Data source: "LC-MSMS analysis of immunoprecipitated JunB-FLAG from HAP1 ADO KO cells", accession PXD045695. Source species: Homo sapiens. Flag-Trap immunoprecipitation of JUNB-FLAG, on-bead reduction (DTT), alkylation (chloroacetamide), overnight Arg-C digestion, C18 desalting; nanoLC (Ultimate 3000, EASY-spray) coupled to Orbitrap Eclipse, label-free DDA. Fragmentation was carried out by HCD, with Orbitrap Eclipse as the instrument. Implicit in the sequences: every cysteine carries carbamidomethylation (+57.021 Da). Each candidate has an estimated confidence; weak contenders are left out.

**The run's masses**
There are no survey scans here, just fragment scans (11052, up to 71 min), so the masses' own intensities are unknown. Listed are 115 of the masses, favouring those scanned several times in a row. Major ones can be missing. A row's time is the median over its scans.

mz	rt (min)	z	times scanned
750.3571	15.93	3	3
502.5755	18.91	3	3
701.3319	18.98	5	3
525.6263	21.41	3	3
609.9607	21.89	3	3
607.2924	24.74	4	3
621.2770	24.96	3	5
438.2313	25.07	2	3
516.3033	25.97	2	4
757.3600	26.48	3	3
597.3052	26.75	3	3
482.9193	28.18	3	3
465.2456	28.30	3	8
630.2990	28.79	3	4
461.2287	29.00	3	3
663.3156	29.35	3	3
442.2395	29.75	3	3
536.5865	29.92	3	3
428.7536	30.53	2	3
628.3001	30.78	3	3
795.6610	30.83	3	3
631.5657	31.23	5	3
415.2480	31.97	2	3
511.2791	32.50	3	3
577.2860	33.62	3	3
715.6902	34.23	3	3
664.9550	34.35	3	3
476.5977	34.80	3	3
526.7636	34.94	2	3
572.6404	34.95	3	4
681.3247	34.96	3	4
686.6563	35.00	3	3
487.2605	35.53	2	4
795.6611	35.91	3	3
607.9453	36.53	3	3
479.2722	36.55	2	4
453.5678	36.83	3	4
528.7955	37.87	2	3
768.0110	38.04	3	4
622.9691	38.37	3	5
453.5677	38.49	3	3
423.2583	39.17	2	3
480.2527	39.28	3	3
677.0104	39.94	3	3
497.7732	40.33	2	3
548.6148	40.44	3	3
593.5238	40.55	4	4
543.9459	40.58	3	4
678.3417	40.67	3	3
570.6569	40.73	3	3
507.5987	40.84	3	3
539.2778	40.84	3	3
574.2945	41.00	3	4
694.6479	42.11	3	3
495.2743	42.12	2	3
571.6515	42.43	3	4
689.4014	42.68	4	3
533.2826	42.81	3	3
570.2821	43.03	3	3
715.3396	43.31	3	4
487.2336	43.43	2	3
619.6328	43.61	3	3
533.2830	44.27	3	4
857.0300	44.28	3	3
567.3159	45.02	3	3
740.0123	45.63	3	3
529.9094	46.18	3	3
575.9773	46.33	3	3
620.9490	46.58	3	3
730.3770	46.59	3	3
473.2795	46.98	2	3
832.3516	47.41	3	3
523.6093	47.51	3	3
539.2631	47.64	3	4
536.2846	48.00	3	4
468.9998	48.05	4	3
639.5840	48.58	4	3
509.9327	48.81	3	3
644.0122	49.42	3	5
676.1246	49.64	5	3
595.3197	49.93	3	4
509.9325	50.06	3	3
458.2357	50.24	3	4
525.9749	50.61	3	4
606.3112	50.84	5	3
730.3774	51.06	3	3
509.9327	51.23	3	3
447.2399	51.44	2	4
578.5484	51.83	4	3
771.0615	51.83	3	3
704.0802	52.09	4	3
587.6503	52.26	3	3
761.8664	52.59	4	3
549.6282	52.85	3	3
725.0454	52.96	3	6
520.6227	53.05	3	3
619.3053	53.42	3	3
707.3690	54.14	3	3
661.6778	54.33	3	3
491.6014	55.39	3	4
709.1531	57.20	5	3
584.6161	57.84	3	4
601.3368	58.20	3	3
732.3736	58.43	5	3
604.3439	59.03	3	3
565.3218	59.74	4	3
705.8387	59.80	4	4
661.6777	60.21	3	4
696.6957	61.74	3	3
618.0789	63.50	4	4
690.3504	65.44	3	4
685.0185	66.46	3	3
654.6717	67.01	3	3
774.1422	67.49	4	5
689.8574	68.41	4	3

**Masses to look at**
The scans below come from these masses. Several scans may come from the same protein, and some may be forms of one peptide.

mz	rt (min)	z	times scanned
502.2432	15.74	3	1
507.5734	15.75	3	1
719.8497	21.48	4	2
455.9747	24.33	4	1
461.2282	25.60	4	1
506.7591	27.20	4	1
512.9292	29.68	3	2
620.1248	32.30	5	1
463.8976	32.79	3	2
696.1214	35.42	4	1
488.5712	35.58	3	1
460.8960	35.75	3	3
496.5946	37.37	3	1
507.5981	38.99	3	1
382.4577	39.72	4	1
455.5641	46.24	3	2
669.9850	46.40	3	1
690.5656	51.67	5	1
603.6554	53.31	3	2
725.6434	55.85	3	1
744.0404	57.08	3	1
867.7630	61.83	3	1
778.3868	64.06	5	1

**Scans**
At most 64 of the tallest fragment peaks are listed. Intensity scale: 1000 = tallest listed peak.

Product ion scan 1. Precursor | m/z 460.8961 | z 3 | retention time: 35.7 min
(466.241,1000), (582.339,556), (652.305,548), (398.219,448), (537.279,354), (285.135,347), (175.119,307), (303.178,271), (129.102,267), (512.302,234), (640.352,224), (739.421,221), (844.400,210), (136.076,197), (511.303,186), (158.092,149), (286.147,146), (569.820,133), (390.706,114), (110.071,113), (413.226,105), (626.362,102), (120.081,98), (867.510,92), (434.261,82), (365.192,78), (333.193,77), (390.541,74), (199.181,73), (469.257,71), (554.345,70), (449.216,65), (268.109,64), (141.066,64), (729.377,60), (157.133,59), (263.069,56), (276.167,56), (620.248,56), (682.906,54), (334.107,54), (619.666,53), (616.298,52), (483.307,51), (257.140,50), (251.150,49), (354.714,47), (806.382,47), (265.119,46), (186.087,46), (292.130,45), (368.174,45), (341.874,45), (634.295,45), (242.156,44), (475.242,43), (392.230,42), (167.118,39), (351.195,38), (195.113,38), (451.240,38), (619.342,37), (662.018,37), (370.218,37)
Identified fragments: 175.119 (y1); 303.178 (y2); 466.241 (y3); 537.279 (y4); 652.305 (y5); 285.135 (b2); 398.219 (b3); 511.303 (b4); 582.339 (b5); 729.377 (b6); 365.192 (b6 2+); 844.400 (b7); 158.092 (y1-NH3); 449.216 (y3-NH3); 634.295 (y5-H2O); 806.382 (y7-CH4SO); 257.140 (a2); 483.307 (a4); 554.345 (a5); 251.150 (int(HL)); 263.069 (int(M[Oxidation]D)); 292.130 (int(YQ)); 334.107 (int(AM[Oxidation]D)); 110.071 (imm(H)); 120.081 (imm(F)); 136.076 (imm(Y))
Peptide call: FHLIAM[Oxidation]DAYQR
Assignment confidence: near certain
Next best: none
Another precursor seems to contribute: NALQQENHIIDGVKVQVHTR, 5+, precursor 460.65. Ions: 186.087 (b2); 276.167 (y2); 413.226 (y3); 640.352 (y5); 739.421 (y6); 867.510 (y7)

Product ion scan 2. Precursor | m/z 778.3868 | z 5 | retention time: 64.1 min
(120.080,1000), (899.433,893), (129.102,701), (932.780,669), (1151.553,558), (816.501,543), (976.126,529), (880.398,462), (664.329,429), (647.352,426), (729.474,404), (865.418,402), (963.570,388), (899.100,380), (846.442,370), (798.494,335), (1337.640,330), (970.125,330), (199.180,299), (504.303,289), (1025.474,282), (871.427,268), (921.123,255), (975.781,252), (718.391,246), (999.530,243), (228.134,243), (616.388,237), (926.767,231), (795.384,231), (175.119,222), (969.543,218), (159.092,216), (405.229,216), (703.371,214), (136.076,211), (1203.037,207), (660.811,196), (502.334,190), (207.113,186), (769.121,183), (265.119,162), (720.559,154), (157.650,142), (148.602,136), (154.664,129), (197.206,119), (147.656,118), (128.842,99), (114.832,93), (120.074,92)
Identified fragments: 175.119 (y1); 405.229 (y3); 504.303 (y4); 664.329 (y5); 880.398 (y7); 1151.553 (y10); 1337.640 (y11); 871.427 (y14 2+); 865.418 (y21 3+); 899.100 (y22 3+); 932.780 (y23 3+); 975.781 (y24 3+); 502.334 (b4); 616.388 (b6); 729.474 (b7); 816.501 (b8); 963.570 (b9); 660.811 (y11-NH3 2+); 798.494 (b8-H2O); 228.134 (int(IGG)); 120.080 (imm(F)); 159.092 (imm(W)); 899.433 (y22 3+ isotope)
Peptide call: KLFIGGLSFETTDDSLREHFEKWGTLTDCVVMR
Assignment confidence: near certain
Next best: none

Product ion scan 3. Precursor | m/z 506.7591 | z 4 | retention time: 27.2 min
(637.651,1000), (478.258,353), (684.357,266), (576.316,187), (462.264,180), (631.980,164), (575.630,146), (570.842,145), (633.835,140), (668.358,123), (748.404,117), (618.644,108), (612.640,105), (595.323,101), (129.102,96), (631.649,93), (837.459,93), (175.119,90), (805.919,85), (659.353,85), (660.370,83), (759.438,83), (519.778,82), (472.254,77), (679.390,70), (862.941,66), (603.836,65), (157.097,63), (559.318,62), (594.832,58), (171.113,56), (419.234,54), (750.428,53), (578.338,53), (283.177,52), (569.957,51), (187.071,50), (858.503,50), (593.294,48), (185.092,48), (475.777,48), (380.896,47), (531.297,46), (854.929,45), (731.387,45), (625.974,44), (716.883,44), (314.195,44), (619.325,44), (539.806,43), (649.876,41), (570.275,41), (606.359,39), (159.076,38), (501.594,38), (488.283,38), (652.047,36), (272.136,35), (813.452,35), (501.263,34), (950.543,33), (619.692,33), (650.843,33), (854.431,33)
Identified fragments: 175.119 (y1); 462.264 (y7 2+); 519.778 (y8 2+); 576.316 (y9 2+); 633.835 (y10 2+); 684.357 (y11 2+); 748.404 (y12 2+); 805.919 (y13 2+); 862.941 (y14 2+); 575.630 (y14 3+); 618.644 (y15 3+); 637.651 (y16 3+); 171.113 (b2); 854.431 (y14-NH3 2+); 159.076 (int(GE-CO)); 187.071 (int(GE)); 854.929 (y14-NH3 2+ isotope)
Peptide call: LGENDKTDLDVIRENHR
Assignment confidence: near certain
Next best: none
Another precursor seems to contribute: SPEQQLSATQKFR, 3+, precursor 507.27. Ions: 185.092 (b2); 679.390 (y5); 750.428 (y6); 837.459 (y7); 950.543 (y8)

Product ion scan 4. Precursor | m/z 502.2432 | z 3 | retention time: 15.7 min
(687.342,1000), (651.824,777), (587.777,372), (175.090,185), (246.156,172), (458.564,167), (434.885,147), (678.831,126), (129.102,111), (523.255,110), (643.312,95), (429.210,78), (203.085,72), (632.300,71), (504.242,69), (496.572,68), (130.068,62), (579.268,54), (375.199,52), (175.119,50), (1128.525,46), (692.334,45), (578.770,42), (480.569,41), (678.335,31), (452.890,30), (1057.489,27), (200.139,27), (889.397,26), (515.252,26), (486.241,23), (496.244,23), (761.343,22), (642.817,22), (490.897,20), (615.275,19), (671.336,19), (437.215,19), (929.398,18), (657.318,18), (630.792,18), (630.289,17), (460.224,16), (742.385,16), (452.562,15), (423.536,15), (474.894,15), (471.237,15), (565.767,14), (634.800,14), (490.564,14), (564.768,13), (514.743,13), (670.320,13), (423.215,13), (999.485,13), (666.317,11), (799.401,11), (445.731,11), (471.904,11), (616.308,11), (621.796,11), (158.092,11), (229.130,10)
Identified fragments: 175.119 (y1); 246.156 (y2); 375.199 (y3); 504.242 (y4); 632.300 (y5); 761.343 (y6); 889.397 (y7); 523.255 (y8 2+); 587.777 (y9 2+); 651.824 (y10 2+); 434.885 (y10 3+); 687.342 (y11 2+); 458.564 (y11 3+); 203.085 (b2); 460.224 (b4); 437.215 (b7 2+); 565.767 (b9 2+); 630.289 (b10 2+); 158.092 (y1-NH3); 229.130 (y2-NH3); 615.275 (y5-NH3); 514.743 (y8-NH3 2+); 578.770 (y9-H2O 2+); 579.268 (y9-NH3 2+); 642.817 (y10-H2O 2+); 643.312 (y10-NH3 2+); 678.335 (y11-H2O 2+); 678.831 (y11-NH3 2+); 175.090 (a2); 496.244 (prec-H2O 3+); 496.572 (prec-NH3 3+); 200.139 (int(AK)); 630.792 (b10 2+ isotope)
Peptide call: MAKERQEQEEAR
Assignment confidence: near certain
Next best: none

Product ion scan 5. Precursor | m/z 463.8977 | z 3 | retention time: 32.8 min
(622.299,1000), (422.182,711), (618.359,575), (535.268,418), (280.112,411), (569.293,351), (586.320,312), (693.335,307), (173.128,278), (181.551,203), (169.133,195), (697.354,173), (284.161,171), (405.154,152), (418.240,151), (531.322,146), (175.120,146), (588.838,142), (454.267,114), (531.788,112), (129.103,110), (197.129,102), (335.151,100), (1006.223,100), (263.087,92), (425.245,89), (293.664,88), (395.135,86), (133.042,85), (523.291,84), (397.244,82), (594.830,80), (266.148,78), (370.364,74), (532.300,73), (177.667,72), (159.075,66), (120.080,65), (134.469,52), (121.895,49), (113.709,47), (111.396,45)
Identified fragments: 175.120 (y1); 622.299 (y5); 693.335 (y6); 697.354 (b7); 133.042 (imm(C(cam)))
Peptide call: EAPTQGLACVSTR
Assignment confidence: likely
Next best: QDGLSPKEISCR (long shot)

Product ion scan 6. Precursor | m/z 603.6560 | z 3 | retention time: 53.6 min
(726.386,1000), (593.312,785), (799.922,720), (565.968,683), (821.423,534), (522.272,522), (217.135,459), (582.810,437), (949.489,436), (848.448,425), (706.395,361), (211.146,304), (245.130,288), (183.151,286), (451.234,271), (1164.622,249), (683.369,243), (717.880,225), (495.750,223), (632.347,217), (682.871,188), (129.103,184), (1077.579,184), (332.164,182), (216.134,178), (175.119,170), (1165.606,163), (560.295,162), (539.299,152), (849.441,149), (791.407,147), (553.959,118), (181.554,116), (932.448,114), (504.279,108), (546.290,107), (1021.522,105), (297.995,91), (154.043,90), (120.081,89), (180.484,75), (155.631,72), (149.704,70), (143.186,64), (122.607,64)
Identified fragments: 175.119 (y1); 451.234 (y3); 522.272 (y4); 593.312 (y5); 706.395 (y6); 821.423 (y7); 949.489 (y8); 1077.579 (y9); 539.299 (y9 2+); 1164.622 (y10); 582.810 (y10 2+); 632.347 (y11 2+); 682.871 (y12 2+); 726.386 (y13 2+); 799.922 (y14 2+); 848.448 (y15 2+); 565.968 (y15 3+); 211.146 (b2); 932.448 (y8-NH3); 717.880 (y13-NH3 2+); 791.407 (y14-NH3 2+); 183.151 (a2); 217.135 (int(PF-CO)); 245.130 (int(PF)); 332.164 (int(PFS)); 120.081 (imm(F)); 683.369 (y12 2+ isotope)
Peptide call: LPFSTVSKQDLAAFER
Assignment confidence: near certain
Next best: none

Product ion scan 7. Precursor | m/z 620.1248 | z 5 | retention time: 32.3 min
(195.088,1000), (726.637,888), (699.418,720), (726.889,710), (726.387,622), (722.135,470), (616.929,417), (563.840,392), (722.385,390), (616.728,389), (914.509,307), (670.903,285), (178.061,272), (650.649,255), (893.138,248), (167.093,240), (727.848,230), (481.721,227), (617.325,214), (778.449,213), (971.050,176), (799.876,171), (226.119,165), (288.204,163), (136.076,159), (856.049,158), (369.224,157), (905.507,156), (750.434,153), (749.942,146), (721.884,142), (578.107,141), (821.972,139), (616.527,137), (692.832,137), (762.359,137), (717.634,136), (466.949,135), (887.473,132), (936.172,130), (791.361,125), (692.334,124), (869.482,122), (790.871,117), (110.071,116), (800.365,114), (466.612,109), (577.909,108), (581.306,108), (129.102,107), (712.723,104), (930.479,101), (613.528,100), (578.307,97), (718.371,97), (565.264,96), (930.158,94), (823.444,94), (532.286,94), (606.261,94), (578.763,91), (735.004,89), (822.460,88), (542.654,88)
Identified fragments: 288.204 (y2); 563.840 (y9 2+); 670.903 (y11 2+); 699.418 (y12 2+); 466.612 (y12 3+); 749.942 (y13 2+); 778.449 (y14 2+); 821.972 (y15 2+); 914.509 (y18 2+); 971.050 (y19 2+); 893.138 (y26 3+); 581.306 (y28 5+); 195.088 (b2); 606.261 (b6); 481.721 (b9 2+); 578.763 (b11 2+); 692.334 (b14 2+); 727.848 (b15 2+); 799.876 (b17 2+); 905.507 (y18-H2O 2+); 762.359 (b16-H2O 2+); 790.871 (b17-H2O 2+); 791.361 (b17-NH3 2+); 167.093 (a2); 616.527 (prec-H2O 5+); 616.728 (prec-NH3 5+); 226.119 (int(PQ)); 110.071 (imm(H)); 466.949 (y12 3+ isotope); 616.929 (prec-NH3 5+ isotope); 692.832 (b14 2+ isotope)
Peptide call: GHPQADENLGHLGGASGTGTLLRPKSQELR
Assignment confidence: very likely
Next best: none

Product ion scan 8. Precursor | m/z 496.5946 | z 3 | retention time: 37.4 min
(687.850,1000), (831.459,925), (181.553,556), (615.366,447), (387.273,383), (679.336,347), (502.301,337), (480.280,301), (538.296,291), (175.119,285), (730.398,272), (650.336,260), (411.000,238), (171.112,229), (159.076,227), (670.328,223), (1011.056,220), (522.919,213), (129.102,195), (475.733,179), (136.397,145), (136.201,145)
Against scan 3, the neutral mass is about 536.25 Da lighter. Shared peaks include scan 3's b2 and y1. Moved by the same mass, divided by the ion's charge: scan 3's y12 2+ to 480.280 (y8 2+ here).
Identified fragments: 175.119 (y1); 387.273 (y3); 502.301 (y4); 730.398 (y6); 831.459 (y7); 480.280 (y8 2+); 687.850 (y12 2+); 171.112 (b2); 650.336 (y11-H2O 2+); 679.336 (y12-NH3 2+)
Peptide call: LGENDKTDLDVIR
Assignment confidence: near certain
Next best: none

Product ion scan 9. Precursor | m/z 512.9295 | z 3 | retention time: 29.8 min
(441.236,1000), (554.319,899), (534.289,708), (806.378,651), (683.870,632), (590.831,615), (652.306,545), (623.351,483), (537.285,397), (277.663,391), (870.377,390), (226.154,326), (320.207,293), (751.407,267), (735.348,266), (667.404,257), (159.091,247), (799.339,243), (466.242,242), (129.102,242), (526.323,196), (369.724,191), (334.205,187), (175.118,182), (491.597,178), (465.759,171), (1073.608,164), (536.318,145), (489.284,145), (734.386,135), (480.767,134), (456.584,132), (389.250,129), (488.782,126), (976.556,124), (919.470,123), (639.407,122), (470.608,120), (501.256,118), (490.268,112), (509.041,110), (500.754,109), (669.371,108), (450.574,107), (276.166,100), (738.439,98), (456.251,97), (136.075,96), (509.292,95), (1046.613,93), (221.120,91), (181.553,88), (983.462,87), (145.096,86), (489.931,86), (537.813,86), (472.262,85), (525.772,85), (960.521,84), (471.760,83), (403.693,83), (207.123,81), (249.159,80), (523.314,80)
Against scan 1, this peptide measures about 156.10 Da heavier. Recurring here: scan 1's y1, y3, y4 and y5. Shifted by that mass: scan 1's b2 to 441.236 (b3 here), b3 to 554.319 (b4 here), b4 to 667.404 (b5 here), b5 to 738.439 (b6 here).
Identified fragments: 175.118 (y1); 466.242 (y3); 537.285 (y4); 652.306 (y5); 799.339 (y6); 870.377 (y7); 983.462 (y8); 441.236 (b3); 221.120 (b3 2+); 554.319 (b4); 277.663 (b4 2+); 667.404 (b5); 334.205 (b5 2+); 738.439 (b6); 369.724 (b6 2+); 500.754 (b8 2+); 806.378 (y7-CH4SO); 526.323 (a4); 639.407 (a5); 491.597 (prec-CH4SO 3+); 136.075 (imm(Y)); 501.256 (b8 2+ isotope)
Peptide call: RFHLIAM[Oxidation]DAYQR
Assignment confidence: near certain
Next best: none
Another precursor seems to contribute: VLRENGKYIPKQSFLTR, 4+, precursor 513.05. Ions: 276.166 (y2); 389.250 (y3); 536.318 (y4); 623.351 (y5); 669.371 (b6); 751.407 (y6); 960.521 (b8); 976.556 (y8); 1073.608 (b9)

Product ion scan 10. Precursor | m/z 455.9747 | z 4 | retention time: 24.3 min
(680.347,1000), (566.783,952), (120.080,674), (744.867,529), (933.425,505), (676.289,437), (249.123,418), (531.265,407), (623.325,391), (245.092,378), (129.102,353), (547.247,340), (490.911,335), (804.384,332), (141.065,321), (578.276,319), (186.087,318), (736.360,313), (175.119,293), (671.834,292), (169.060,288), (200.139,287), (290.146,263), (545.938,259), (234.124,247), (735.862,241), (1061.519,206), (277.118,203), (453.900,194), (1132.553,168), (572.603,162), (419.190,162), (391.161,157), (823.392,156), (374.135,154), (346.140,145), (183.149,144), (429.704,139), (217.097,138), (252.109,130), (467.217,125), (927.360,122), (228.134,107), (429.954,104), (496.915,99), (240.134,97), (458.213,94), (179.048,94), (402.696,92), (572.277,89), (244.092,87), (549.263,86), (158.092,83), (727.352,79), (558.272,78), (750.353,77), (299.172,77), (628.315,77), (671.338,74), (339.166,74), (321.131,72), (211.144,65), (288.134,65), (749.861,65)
Identified fragments: 175.119 (y1); 290.146 (y2); 419.190 (y3); 547.247 (y4); 676.289 (y5); 804.384 (y6); 402.696 (y6 2+); 933.425 (y7); 467.217 (y7 2+); 1061.519 (y8); 531.265 (y8 2+); 1132.553 (y9); 566.783 (y9 2+); 623.325 (y10 2+); 680.347 (y11 2+); 453.900 (y11 3+); 744.867 (y12 2+); 496.915 (y12 3+); 545.938 (y13 3+); 186.087 (b2); 458.213 (y7-H2O 2+); 558.272 (y9-NH3 2+); 671.338 (y11-H2O 2+); 671.834 (y11-NH3 2+); 735.862 (y12-H2O 2+); 736.360 (y12-NH3 2+); 169.060 (b2-NH3); 158.092 (a2); 200.139 (int(AK)); 228.134 (int(NL)); 244.092 (int(EN)); 249.123 (int(FE-CO)); 277.118 (int(FE)); 299.172 (int(NLA)); 391.161 (int(NFE)); 120.080 (imm(F))
Peptide call: ANFENLAKEKEQEDR
Assignment confidence: near certain
Next best: none

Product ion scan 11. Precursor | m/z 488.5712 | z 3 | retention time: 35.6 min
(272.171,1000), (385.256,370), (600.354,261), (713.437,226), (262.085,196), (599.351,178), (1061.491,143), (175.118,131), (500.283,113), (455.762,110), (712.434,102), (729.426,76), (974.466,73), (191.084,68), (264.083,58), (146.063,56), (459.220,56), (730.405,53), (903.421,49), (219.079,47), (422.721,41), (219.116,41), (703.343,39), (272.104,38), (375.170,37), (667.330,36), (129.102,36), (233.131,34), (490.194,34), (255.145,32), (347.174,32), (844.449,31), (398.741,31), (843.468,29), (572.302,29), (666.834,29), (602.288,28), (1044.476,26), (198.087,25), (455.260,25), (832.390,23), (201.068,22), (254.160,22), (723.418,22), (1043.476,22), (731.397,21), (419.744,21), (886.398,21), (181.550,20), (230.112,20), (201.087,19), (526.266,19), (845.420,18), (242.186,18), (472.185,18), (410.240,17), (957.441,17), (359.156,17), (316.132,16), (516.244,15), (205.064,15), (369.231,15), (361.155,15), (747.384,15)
Identified fragments: 175.118 (y1); 272.171 (y2); 602.288 (y5); 843.468 (y7); 666.834 (y12 2+); 219.079 (b2); 361.155 (b4); 490.194 (b5); 254.160 (y2-H2O); 255.145 (y2-NH3); 201.068 (b2-H2O); 272.104 (b3-H2O); 472.185 (b5-H2O); 191.084 (a2); 230.112 (int(SAA)); 359.156 (int(SAAE)); 459.220 (int(KNTD)); 667.330 (y12 2+ isotope)
Peptide call: MSAAEMLKNTDPR
Assignment confidence: near certain
Next best: none
Another precursor seems to contribute: GGM[Oxidation]IVDPLR, 2+, precursor 487.26. Ions: 262.085 (b3); 375.170 (b4); 385.256 (y3); 500.283 (y4); 599.351 (y5); 712.434 (y6)

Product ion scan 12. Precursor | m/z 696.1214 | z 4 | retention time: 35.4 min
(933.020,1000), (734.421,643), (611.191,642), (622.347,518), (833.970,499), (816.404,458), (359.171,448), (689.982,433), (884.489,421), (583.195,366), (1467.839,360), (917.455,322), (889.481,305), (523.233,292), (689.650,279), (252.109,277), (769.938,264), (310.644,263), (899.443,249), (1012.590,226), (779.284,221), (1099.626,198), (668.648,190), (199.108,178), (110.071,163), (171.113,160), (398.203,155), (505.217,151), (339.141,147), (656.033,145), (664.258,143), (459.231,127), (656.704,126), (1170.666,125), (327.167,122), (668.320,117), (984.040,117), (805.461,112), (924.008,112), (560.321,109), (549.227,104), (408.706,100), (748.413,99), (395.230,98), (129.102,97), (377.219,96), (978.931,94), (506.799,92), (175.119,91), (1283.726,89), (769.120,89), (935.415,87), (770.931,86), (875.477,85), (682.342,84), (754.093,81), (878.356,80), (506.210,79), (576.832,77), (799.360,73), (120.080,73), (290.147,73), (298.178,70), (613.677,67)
Identified fragments: 175.119 (y1); 560.321 (y5); 1012.590 (y9); 506.799 (y9 2+); 1099.626 (y10); 1170.666 (y11); 1283.726 (y12); 1467.839 (y14); 734.421 (y14 2+); 769.938 (y15 2+); 805.461 (y16 2+); 833.970 (y17 2+); 884.489 (y18 2+); 933.020 (y19 2+); 622.347 (y19 3+); 656.033 (y20 3+); 252.109 (b2); 339.141 (b3); 523.233 (b5); 310.644 (b6 2+); 359.171 (b7 2+); 816.404 (b8); 408.706 (b8 2+); 917.455 (b9); 459.231 (b9 2+); 576.832 (y11-H2O 2+); 875.477 (y18-H2O 2+); 924.008 (y19-H2O 2+); 505.217 (b5-H2O); 899.443 (b9-H2O); 171.113 (int(TP-CO)); 199.108 (int(TP)); 298.178 (int(PVT)); 327.167 (int(PTGA)); 395.230 (int(PPVT)); 398.203 (int(PTGAA)); 110.071 (imm(H))
Peptide call: NHSPSPPVTPTGAAPSLASPKQVGSIQR
Assignment confidence: near certain
Next best: none

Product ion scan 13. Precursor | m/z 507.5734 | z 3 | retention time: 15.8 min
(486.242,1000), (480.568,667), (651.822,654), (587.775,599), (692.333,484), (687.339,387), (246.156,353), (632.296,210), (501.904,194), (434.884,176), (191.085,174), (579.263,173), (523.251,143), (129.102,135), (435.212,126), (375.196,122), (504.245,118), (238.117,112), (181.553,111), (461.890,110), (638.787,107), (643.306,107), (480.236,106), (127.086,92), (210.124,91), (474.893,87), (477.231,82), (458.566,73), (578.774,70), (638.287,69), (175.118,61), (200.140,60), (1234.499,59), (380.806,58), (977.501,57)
Compared with scan 4, this peptide measures about 15.99 Da heavier. The peaks in common include that scan's y4, y5, y8 2+, y9 2+, y10 2+, y10 3+, y11 2+ and y11 3+. Moved by the same mass, divided by the ion's charge: that scan's b10 2+ to 638.287.
Identified fragments: 175.118 (y1); 246.156 (y2); 375.196 (y3); 504.245 (y4); 632.296 (y5); 523.251 (y8 2+); 587.775 (y9 2+); 651.822 (y10 2+); 434.884 (y10 3+); 687.339 (y11 2+); 458.566 (y11 3+); 638.287 (b10 2+); 578.774 (y9-H2O 2+); 579.263 (y9-NH3 2+); 643.306 (y10-NH3 2+); 191.085 (a2); 486.242 (prec-CH4SO 3+); 501.904 (prec-NH3 3+); 200.140 (int(AK)); 638.787 (b10 2+ isotope)
Peptide call: M[Oxidation]AKERQEQEEAR
Assignment confidence: near certain
Next best: none

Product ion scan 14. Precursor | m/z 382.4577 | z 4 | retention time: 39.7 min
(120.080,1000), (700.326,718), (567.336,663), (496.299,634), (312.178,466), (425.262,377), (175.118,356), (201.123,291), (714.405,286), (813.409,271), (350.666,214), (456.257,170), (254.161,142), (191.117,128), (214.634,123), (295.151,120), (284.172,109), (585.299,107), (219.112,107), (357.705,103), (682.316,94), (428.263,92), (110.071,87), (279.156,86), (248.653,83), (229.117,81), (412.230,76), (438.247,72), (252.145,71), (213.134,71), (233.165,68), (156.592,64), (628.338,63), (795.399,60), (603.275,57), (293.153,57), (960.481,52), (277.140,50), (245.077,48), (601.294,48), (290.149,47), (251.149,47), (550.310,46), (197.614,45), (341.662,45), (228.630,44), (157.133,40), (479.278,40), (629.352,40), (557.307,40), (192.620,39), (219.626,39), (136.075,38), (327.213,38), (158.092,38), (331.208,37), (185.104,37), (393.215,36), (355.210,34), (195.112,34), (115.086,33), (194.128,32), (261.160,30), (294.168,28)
Identified fragments: 175.118 (y1); 312.178 (y2); 156.592 (y2 2+); 425.262 (y3); 213.134 (y3 2+); 496.299 (y4); 248.653 (y4 2+); 567.336 (y5); 284.172 (y5 2+); 714.405 (y6); 357.705 (y6 2+); 254.161 (b2); 355.210 (b3); 456.257 (b4); 228.630 (b4 2+); 585.299 (b5); 293.153 (b5 2+); 700.326 (b6); 350.666 (b6 2+); 813.409 (b7); 960.481 (b8); 158.092 (y1-NH3); 294.168 (y2-H2O); 295.151 (y2-NH3); 550.310 (y5-NH3); 438.247 (b4-H2O); 219.626 (b4-H2O 2+); 682.316 (b6-H2O); 341.662 (b6-H2O 2+); 795.399 (b7-H2O); 327.213 (a3); 428.263 (a4); 557.307 (a5); 191.117 (int(FA-CO)); 201.123 (int(DL-CO)); 219.112 (int(FA)); 229.117 (int(DL)); 233.165 (int(LF-CO)); 245.077 (int(ED)); 251.149 (int(IH)); 261.160 (int(LF)); 290.149 (int(FAA)); 110.071 (imm(H)); 120.080 (imm(F))
Peptide call: PRTTEDLFAAIHR
Assignment confidence: near certain
Next best: none

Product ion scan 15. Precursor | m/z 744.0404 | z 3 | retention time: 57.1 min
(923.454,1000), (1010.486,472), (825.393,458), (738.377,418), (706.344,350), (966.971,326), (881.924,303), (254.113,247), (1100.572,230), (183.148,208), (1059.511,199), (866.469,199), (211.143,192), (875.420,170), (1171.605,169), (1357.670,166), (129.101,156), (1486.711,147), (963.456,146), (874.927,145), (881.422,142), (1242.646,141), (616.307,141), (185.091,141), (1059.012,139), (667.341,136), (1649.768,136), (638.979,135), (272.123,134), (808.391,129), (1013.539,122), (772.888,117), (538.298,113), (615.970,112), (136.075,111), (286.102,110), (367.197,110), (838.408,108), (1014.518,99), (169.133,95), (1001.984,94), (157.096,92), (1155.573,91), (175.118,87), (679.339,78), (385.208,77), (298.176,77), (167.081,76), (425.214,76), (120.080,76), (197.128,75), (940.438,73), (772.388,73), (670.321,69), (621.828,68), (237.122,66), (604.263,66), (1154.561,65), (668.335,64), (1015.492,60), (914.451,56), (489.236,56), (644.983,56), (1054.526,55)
Identified fragments: 175.118 (y1); 425.214 (y3); 538.298 (y4); 667.341 (y5); 738.377 (y6); 866.469 (y7); 1013.539 (y8); 1100.572 (y9); 1171.605 (y10); 1242.646 (y11); 621.828 (y11 2+); 1357.670 (y12); 679.339 (y12 2+); 1486.711 (y13); 1649.768 (y14); 825.393 (y14 2+); 874.927 (y15 2+); 923.454 (y16 2+); 966.971 (y17 2+); 644.983 (y17 3+); 1010.486 (y18 2+); 1059.012 (y19 2+); 706.344 (y19 3+); 211.143 (b2); 298.176 (b3); 385.208 (b4); 914.451 (y16-H2O 2+); 367.197 (b4-H2O); 183.148 (a2); 157.096 (int(PS-CO)); 167.081 (int(PS-H2O)); 169.133 (int(PV-CO)); 185.091 (int(PS)); 197.128 (int(PV)); 254.113 (int(PSS-H2O)); 272.123 (int(PSS)); 489.236 (int(PVYE)); 604.263 (int(PVYED)); 120.080 (imm(F)); 136.075 (imm(Y)); 1059.511 (y19 2+ isotope)
Peptide call: LPSSPVYEDAASFKAELSYR
Assignment confidence: near certain
Next best: none

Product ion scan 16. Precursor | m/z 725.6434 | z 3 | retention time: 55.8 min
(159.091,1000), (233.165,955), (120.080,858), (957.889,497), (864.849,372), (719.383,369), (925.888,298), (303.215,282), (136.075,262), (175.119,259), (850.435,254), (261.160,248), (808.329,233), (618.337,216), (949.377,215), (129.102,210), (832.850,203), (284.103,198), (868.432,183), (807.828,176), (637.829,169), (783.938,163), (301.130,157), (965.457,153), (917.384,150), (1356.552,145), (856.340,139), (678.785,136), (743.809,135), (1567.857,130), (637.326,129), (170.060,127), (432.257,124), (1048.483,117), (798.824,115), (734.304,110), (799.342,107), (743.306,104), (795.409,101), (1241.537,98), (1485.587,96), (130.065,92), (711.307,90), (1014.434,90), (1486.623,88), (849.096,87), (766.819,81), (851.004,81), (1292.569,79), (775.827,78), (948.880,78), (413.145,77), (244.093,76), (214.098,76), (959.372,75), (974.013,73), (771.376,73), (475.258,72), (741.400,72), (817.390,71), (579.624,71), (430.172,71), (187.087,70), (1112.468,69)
Identified fragments: 175.119 (y1); 303.215 (y2); 432.257 (y3); 618.337 (y4); 719.383 (y5); 850.435 (y6); 965.457 (y7); 1241.537 (y9); 1356.552 (y10); 678.785 (y10 2+); 1485.587 (y11); 743.306 (y11 2+); 807.828 (y12 2+); 864.849 (y13 2+); 957.889 (y14 2+); 1014.434 (y15 2+); 261.160 (b2); 1292.569 (y10-CH4SO); 711.307 (y11-CH4SO 2+); 734.304 (y11-H2O 2+); 775.827 (y12-CH4SO 2+); 798.824 (y12-H2O 2+); 832.850 (y13-CH4SO 2+); 856.340 (y13-NH3 2+); 925.888 (y14-CH4SO 2+); 948.880 (y14-H2O 2+); 949.377 (y14-NH3 2+); 917.384 (b7-NH3); 233.165 (a2); 244.093 (int(NE)); 301.130 (int(WN)); 430.172 (int(WNE)); 120.080 (imm(F)); 159.091 (imm(W)); 743.809 (y11 2+ isotope); 808.329 (y12 2+ isotope)
Peptide call: FLWNEEDEM[Oxidation]DMTWEKR
Assignment confidence: near certain
Next best: none

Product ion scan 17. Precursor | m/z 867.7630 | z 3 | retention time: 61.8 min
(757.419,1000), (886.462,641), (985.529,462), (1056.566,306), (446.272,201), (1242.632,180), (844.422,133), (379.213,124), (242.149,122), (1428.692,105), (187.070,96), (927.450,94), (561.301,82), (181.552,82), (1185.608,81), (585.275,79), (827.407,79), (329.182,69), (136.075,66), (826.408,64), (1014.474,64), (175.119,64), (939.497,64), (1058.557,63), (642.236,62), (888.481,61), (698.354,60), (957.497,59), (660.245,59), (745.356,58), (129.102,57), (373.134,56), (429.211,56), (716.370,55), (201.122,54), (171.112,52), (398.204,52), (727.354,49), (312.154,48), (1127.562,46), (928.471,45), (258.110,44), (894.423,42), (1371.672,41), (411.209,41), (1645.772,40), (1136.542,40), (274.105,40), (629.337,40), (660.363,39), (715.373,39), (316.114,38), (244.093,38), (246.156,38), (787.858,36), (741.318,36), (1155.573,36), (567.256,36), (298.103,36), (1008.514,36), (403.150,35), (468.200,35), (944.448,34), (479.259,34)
Identified fragments: 175.119 (y1); 246.156 (y2); 446.272 (y4); 561.301 (y5); 660.363 (y6); 757.419 (y7); 379.213 (y7 2+); 886.462 (y8); 985.529 (y9); 1056.566 (y10); 1185.608 (y11); 1242.632 (y12); 1371.672 (y13); 1428.692 (y14); 242.149 (b2); 329.182 (b3); 745.356 (b7); 844.422 (b8); 957.497 (b9); 312.154 (b3-NH3); 398.204 (b4-H2O); 826.408 (b8-H2O); 939.497 (b9-H2O); 1155.573 (b11-H2O); 171.112 (int(AV)); 187.070 (int(EG)); 201.122 (int(TV)); 244.093 (int(GEG)); 258.110 (int(GEA)); 274.105 (int(SEG)); 298.103 (int(EGE-H2O)); 316.114 (int(EGE)); 373.134 (int(EGEG))
Peptide call: IQSSPMTVISEGEGEAVEPVDSIAR
Assignment confidence: near certain
Next best: none

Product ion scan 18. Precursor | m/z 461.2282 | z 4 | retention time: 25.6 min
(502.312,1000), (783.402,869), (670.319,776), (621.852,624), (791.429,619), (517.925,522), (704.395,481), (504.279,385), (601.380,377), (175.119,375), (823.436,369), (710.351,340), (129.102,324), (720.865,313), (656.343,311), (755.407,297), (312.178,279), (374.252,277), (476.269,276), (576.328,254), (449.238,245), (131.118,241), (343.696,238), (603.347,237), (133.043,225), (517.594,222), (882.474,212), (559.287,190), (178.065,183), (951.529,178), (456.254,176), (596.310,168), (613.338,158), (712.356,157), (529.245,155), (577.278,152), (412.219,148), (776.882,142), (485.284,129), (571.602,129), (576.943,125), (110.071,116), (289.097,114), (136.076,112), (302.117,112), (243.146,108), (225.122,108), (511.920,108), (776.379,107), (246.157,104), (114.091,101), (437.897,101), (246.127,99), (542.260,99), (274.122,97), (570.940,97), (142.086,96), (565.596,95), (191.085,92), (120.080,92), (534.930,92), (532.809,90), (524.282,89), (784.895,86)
Identified fragments: 175.119 (y1); 312.178 (y2); 449.238 (y3); 225.122 (y3 2+); 596.310 (y4); 710.351 (y5); 823.436 (y6); 412.219 (y6 2+); 951.529 (y7); 476.269 (y7 2+); 532.809 (y8 2+); 576.328 (y9 2+); 656.343 (y10 2+); 437.897 (y10 3+); 720.865 (y11 2+); 784.895 (y12 2+); 576.943 (y13 3+); 274.122 (b2); 712.356 (y11-NH3 2+); 776.379 (y12-NH3 2+); 246.127 (a2); 110.071 (imm(H)); 120.080 (imm(F)); 133.043 (imm(C(cam))); 577.278 (y13 3+ isotope); 776.882 (y12-NH3 2+ isotope)
Peptide call: LCQECSIKLNFHHR
Assignment confidence: near certain
Next best: none
Another precursor seems to contribute: MSTVSELR, 2+, precursor 461.74. Ions: 504.279 (y4); 603.347 (y5); 704.395 (y6); 791.429 (y7)

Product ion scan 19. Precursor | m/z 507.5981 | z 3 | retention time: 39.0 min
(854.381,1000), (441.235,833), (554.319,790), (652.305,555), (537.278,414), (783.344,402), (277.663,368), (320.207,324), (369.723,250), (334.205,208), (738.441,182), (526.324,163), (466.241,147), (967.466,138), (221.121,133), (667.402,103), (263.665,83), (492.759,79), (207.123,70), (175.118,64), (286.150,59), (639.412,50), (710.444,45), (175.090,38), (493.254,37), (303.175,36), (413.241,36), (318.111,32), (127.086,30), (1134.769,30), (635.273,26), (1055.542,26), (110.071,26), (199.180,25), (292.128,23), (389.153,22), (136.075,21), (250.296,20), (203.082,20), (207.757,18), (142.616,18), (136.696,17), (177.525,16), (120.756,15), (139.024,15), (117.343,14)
Compared with scan 9, this peptide measures about 15.99 Da lighter. Recurring here: scan 9's b5, b5 2+, b6, b6 2+, y1, y3, y4 and y5. Shifted by that mass, divided by the ion's charge: that scan's b8 2+ to 492.759, y6 to 783.344, y7 to 854.381, y8 to 967.466.
Identified fragments: 175.118 (y1); 303.175 (y2); 466.241 (y3); 537.278 (y4); 652.305 (y5); 783.344 (y6); 854.381 (y7); 967.466 (y8); 441.235 (b3); 221.121 (b3 2+); 554.319 (b4); 277.663 (b4 2+); 667.402 (b5); 334.205 (b5 2+); 738.441 (b6); 369.723 (b6 2+); 492.759 (b8 2+); 1055.542 (b9); 286.150 (y2-NH3); 635.273 (y5-NH3); 413.241 (a3); 526.324 (a4); 639.412 (a5); 710.444 (a6); 292.128 (int(YQ)); 318.111 (int(AMD)); 110.071 (imm(H)); 136.075 (imm(Y))
Peptide call: RFHLIAMDAYQR
Assignment confidence: near certain
Next best: none

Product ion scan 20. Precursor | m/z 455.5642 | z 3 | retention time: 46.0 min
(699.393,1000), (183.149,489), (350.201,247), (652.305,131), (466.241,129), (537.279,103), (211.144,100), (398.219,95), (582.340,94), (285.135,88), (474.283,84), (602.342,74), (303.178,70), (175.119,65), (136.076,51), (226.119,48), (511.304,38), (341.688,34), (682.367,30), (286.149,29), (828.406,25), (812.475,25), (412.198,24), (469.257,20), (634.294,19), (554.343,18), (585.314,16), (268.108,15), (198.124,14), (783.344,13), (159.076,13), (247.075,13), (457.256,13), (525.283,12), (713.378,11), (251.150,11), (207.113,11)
Against scan 1, the neutral mass is about 16.00 Da lighter. Shared peaks include scan 1's b3, b4, b5, y1, y2, y3, y4 and y5. Shifted by that mass: that scan's b6 to 713.378, b7 to 828.406.
Identified fragments: 175.119 (y1); 303.178 (y2); 466.241 (y3); 537.279 (y4); 652.305 (y5); 783.344 (y6); 285.135 (b2); 398.219 (b3); 511.304 (b4); 582.340 (b5); 713.378 (b6); 828.406 (b7); 286.149 (y2-NH3); 634.294 (y5-H2O); 554.343 (a5); 136.076 (imm(Y))
Peptide call: FHLIAMDAYQR
Assignment confidence: near certain
Next best: none

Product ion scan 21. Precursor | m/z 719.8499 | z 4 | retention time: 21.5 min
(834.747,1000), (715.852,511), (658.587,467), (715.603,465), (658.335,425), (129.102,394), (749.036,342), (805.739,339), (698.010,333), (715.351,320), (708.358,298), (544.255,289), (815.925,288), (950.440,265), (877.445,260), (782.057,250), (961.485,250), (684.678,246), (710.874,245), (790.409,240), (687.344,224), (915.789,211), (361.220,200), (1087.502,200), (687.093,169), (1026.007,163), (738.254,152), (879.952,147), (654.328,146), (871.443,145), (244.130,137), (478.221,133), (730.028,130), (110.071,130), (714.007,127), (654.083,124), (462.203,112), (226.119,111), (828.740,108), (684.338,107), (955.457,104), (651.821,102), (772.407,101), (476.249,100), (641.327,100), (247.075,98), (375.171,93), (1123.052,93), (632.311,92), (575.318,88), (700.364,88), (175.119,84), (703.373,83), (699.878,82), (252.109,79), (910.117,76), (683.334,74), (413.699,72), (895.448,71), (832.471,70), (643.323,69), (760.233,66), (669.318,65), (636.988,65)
Identified fragments: 175.119 (y1); 361.220 (y3); 476.249 (y4); 575.318 (y5); 703.373 (y6); 790.409 (y7); 950.440 (y8); 1087.502 (y9); 544.255 (y9 2+); 651.821 (y11 2+); 708.358 (y12 2+); 772.407 (y13 2+); 815.925 (y14 2+); 879.952 (y15 2+); 961.485 (y16 2+); 641.327 (y16 3+); 1026.007 (y17 2+); 684.338 (y17 3+); 730.028 (y18 3+); 1123.052 (y19 2+); 749.036 (y19 3+); 782.057 (y20 3+); 805.739 (y21 3+); 834.747 (y22 3+); 877.445 (y23 3+); 658.335 (y23 4+); 915.789 (y24 3+); 687.093 (y24 4+); 247.075 (b2); 375.171 (b3); 462.203 (b4); 632.311 (b6); 413.699 (b8 2+); 478.221 (b9 2+); 895.448 (b16 2+); 871.443 (y15-NH3 2+); 715.351 (prec-H2O 4+); 715.603 (prec-NH3 4+); 244.130 (int(DK)); 110.071 (imm(H)); 658.587 (y23 4+ isotope); 684.678 (y17 3+ isotope); 687.344 (y24 4+ isotope); 715.852 (prec-NH3 4+ isotope)
Peptide call: MDKSAVGHEYQSKLSKHCSQVDSVR
Assignment confidence: near certain
Next best: none

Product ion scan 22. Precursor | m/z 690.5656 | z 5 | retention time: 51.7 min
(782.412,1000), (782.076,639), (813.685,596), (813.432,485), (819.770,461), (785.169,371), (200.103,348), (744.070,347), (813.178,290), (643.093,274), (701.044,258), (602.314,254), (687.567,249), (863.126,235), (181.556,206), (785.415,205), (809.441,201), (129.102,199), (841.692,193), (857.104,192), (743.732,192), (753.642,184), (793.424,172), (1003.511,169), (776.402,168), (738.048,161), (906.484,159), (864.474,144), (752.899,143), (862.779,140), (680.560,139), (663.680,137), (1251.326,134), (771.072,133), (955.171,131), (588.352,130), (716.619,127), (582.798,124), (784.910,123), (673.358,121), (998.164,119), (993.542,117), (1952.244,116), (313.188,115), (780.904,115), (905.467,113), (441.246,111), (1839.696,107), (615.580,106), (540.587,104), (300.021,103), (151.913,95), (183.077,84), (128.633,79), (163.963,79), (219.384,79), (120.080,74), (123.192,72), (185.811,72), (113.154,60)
Identified fragments: -
Peptide call: unidentified

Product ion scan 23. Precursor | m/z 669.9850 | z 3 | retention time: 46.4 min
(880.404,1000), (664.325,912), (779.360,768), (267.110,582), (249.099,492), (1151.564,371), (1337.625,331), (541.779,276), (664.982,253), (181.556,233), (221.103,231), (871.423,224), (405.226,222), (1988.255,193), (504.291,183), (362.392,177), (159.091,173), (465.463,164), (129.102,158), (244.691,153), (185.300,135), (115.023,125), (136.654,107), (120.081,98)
Relative to scan 2, this peptide measures about 1879.96 Da lighter. Shared peaks include that scan's y3, y4, y5, y7, y10, y11 and y14 2+.
Identified fragments: 405.226 (y3); 504.291 (y4); 664.325 (y5); 779.360 (y6); 880.404 (y7); 1151.564 (y10); 1337.625 (y11); 871.423 (y14 2+); 267.110 (b2); 249.099 (b2-H2O); 120.081 (imm(F)); 159.091 (imm(W))
Peptide call: EHFEKWGTLTDCVVMR
Assignment confidence: near certain
Next best: none

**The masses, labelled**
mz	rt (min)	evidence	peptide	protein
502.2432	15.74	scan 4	MAKERQEQEEAR	CTTN
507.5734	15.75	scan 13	M[Oxidation]AKERQEQEEAR	CTTN
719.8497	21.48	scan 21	MDKSAVGHEYQSKLSKHCSQVDSVR	CTTN
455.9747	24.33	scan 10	ANFENLAKEKEQEDR	CTTN
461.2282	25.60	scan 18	LCQECSIKLNFHHR	FRA10AC1
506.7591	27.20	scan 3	LGENDKTDLDVIRENHR	FRA10AC1
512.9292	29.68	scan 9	RFHLIAM[Oxidation]DAYQR	FRA10AC1
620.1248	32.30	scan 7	GHPQADENLGHLGGASGTGTLLRPKSQELR	NHSL1
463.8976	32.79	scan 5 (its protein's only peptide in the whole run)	EAPTQGLACVSTR (uncertain)	KIF26A, if the peptide is right (rests on one peptide)
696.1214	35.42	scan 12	NHSPSPPVTPTGAAPSLASPKQVGSIQR	NHSL1
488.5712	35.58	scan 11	MSAAEMLKNTDPR	NHSL1
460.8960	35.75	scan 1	FHLIAM[Oxidation]DAYQR	FRA10AC1
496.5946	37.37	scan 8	LGENDKTDLDVIR	FRA10AC1
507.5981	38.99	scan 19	RFHLIAMDAYQR	FRA10AC1
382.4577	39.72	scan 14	PRTTEDLFAAIHR	NHSL1
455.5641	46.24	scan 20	FHLIAMDAYQR	FRA10AC1
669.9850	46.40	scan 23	EHFEKWGTLTDCVVMR	HNRNPA3
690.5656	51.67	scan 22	unknown	-
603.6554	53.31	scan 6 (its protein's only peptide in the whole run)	LPFSTVSKQDLAAFER	D2HGDH (rests on one peptide)
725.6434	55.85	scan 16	FLWNEEDEM[Oxidation]DMTWEKR	FRA10AC1
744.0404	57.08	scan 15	LPSSPVYEDAASFKAELSYR	CTTN
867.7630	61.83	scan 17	IQSSPMTVISEGEGEAVEPVDSIAR	NHSL1
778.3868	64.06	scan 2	KLFIGGLSFETTDDSLREHFEKWGTLTDCVVMR	HNRNPA3

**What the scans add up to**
- Scans 1, 3, 8, 9, 16, 18, 19 and 20: 6 peptides of Protein FRA10AC1 (FRA10AC1, Q70Z53). These scans cover residues 65-76, 98-130 and 210-223 of its 315 residues.
- Scans 2 and 23: 2 peptides of Heterogeneous nuclear ribonucleoprotein A3 (HNRNPA3, P51991). These scans cover residues 36-68 of its 378 residues.
- Scans 4, 10, 13, 15 and 21: 4 peptides of Src substrate cortactin (CTTN, Q14247). These scans cover residues 95-119, 352-366, 377-388 and 415-434 of its 550 residues.
- Scans 7, 11, 12, 14 and 17: 5 peptides of NHS-like protein 1 (NHSL1, Q5SYE7). These scans cover residues 363-392, 1354-1366, 1384-1411, 1440-1452 and 1521-1545 of its 1610 residues.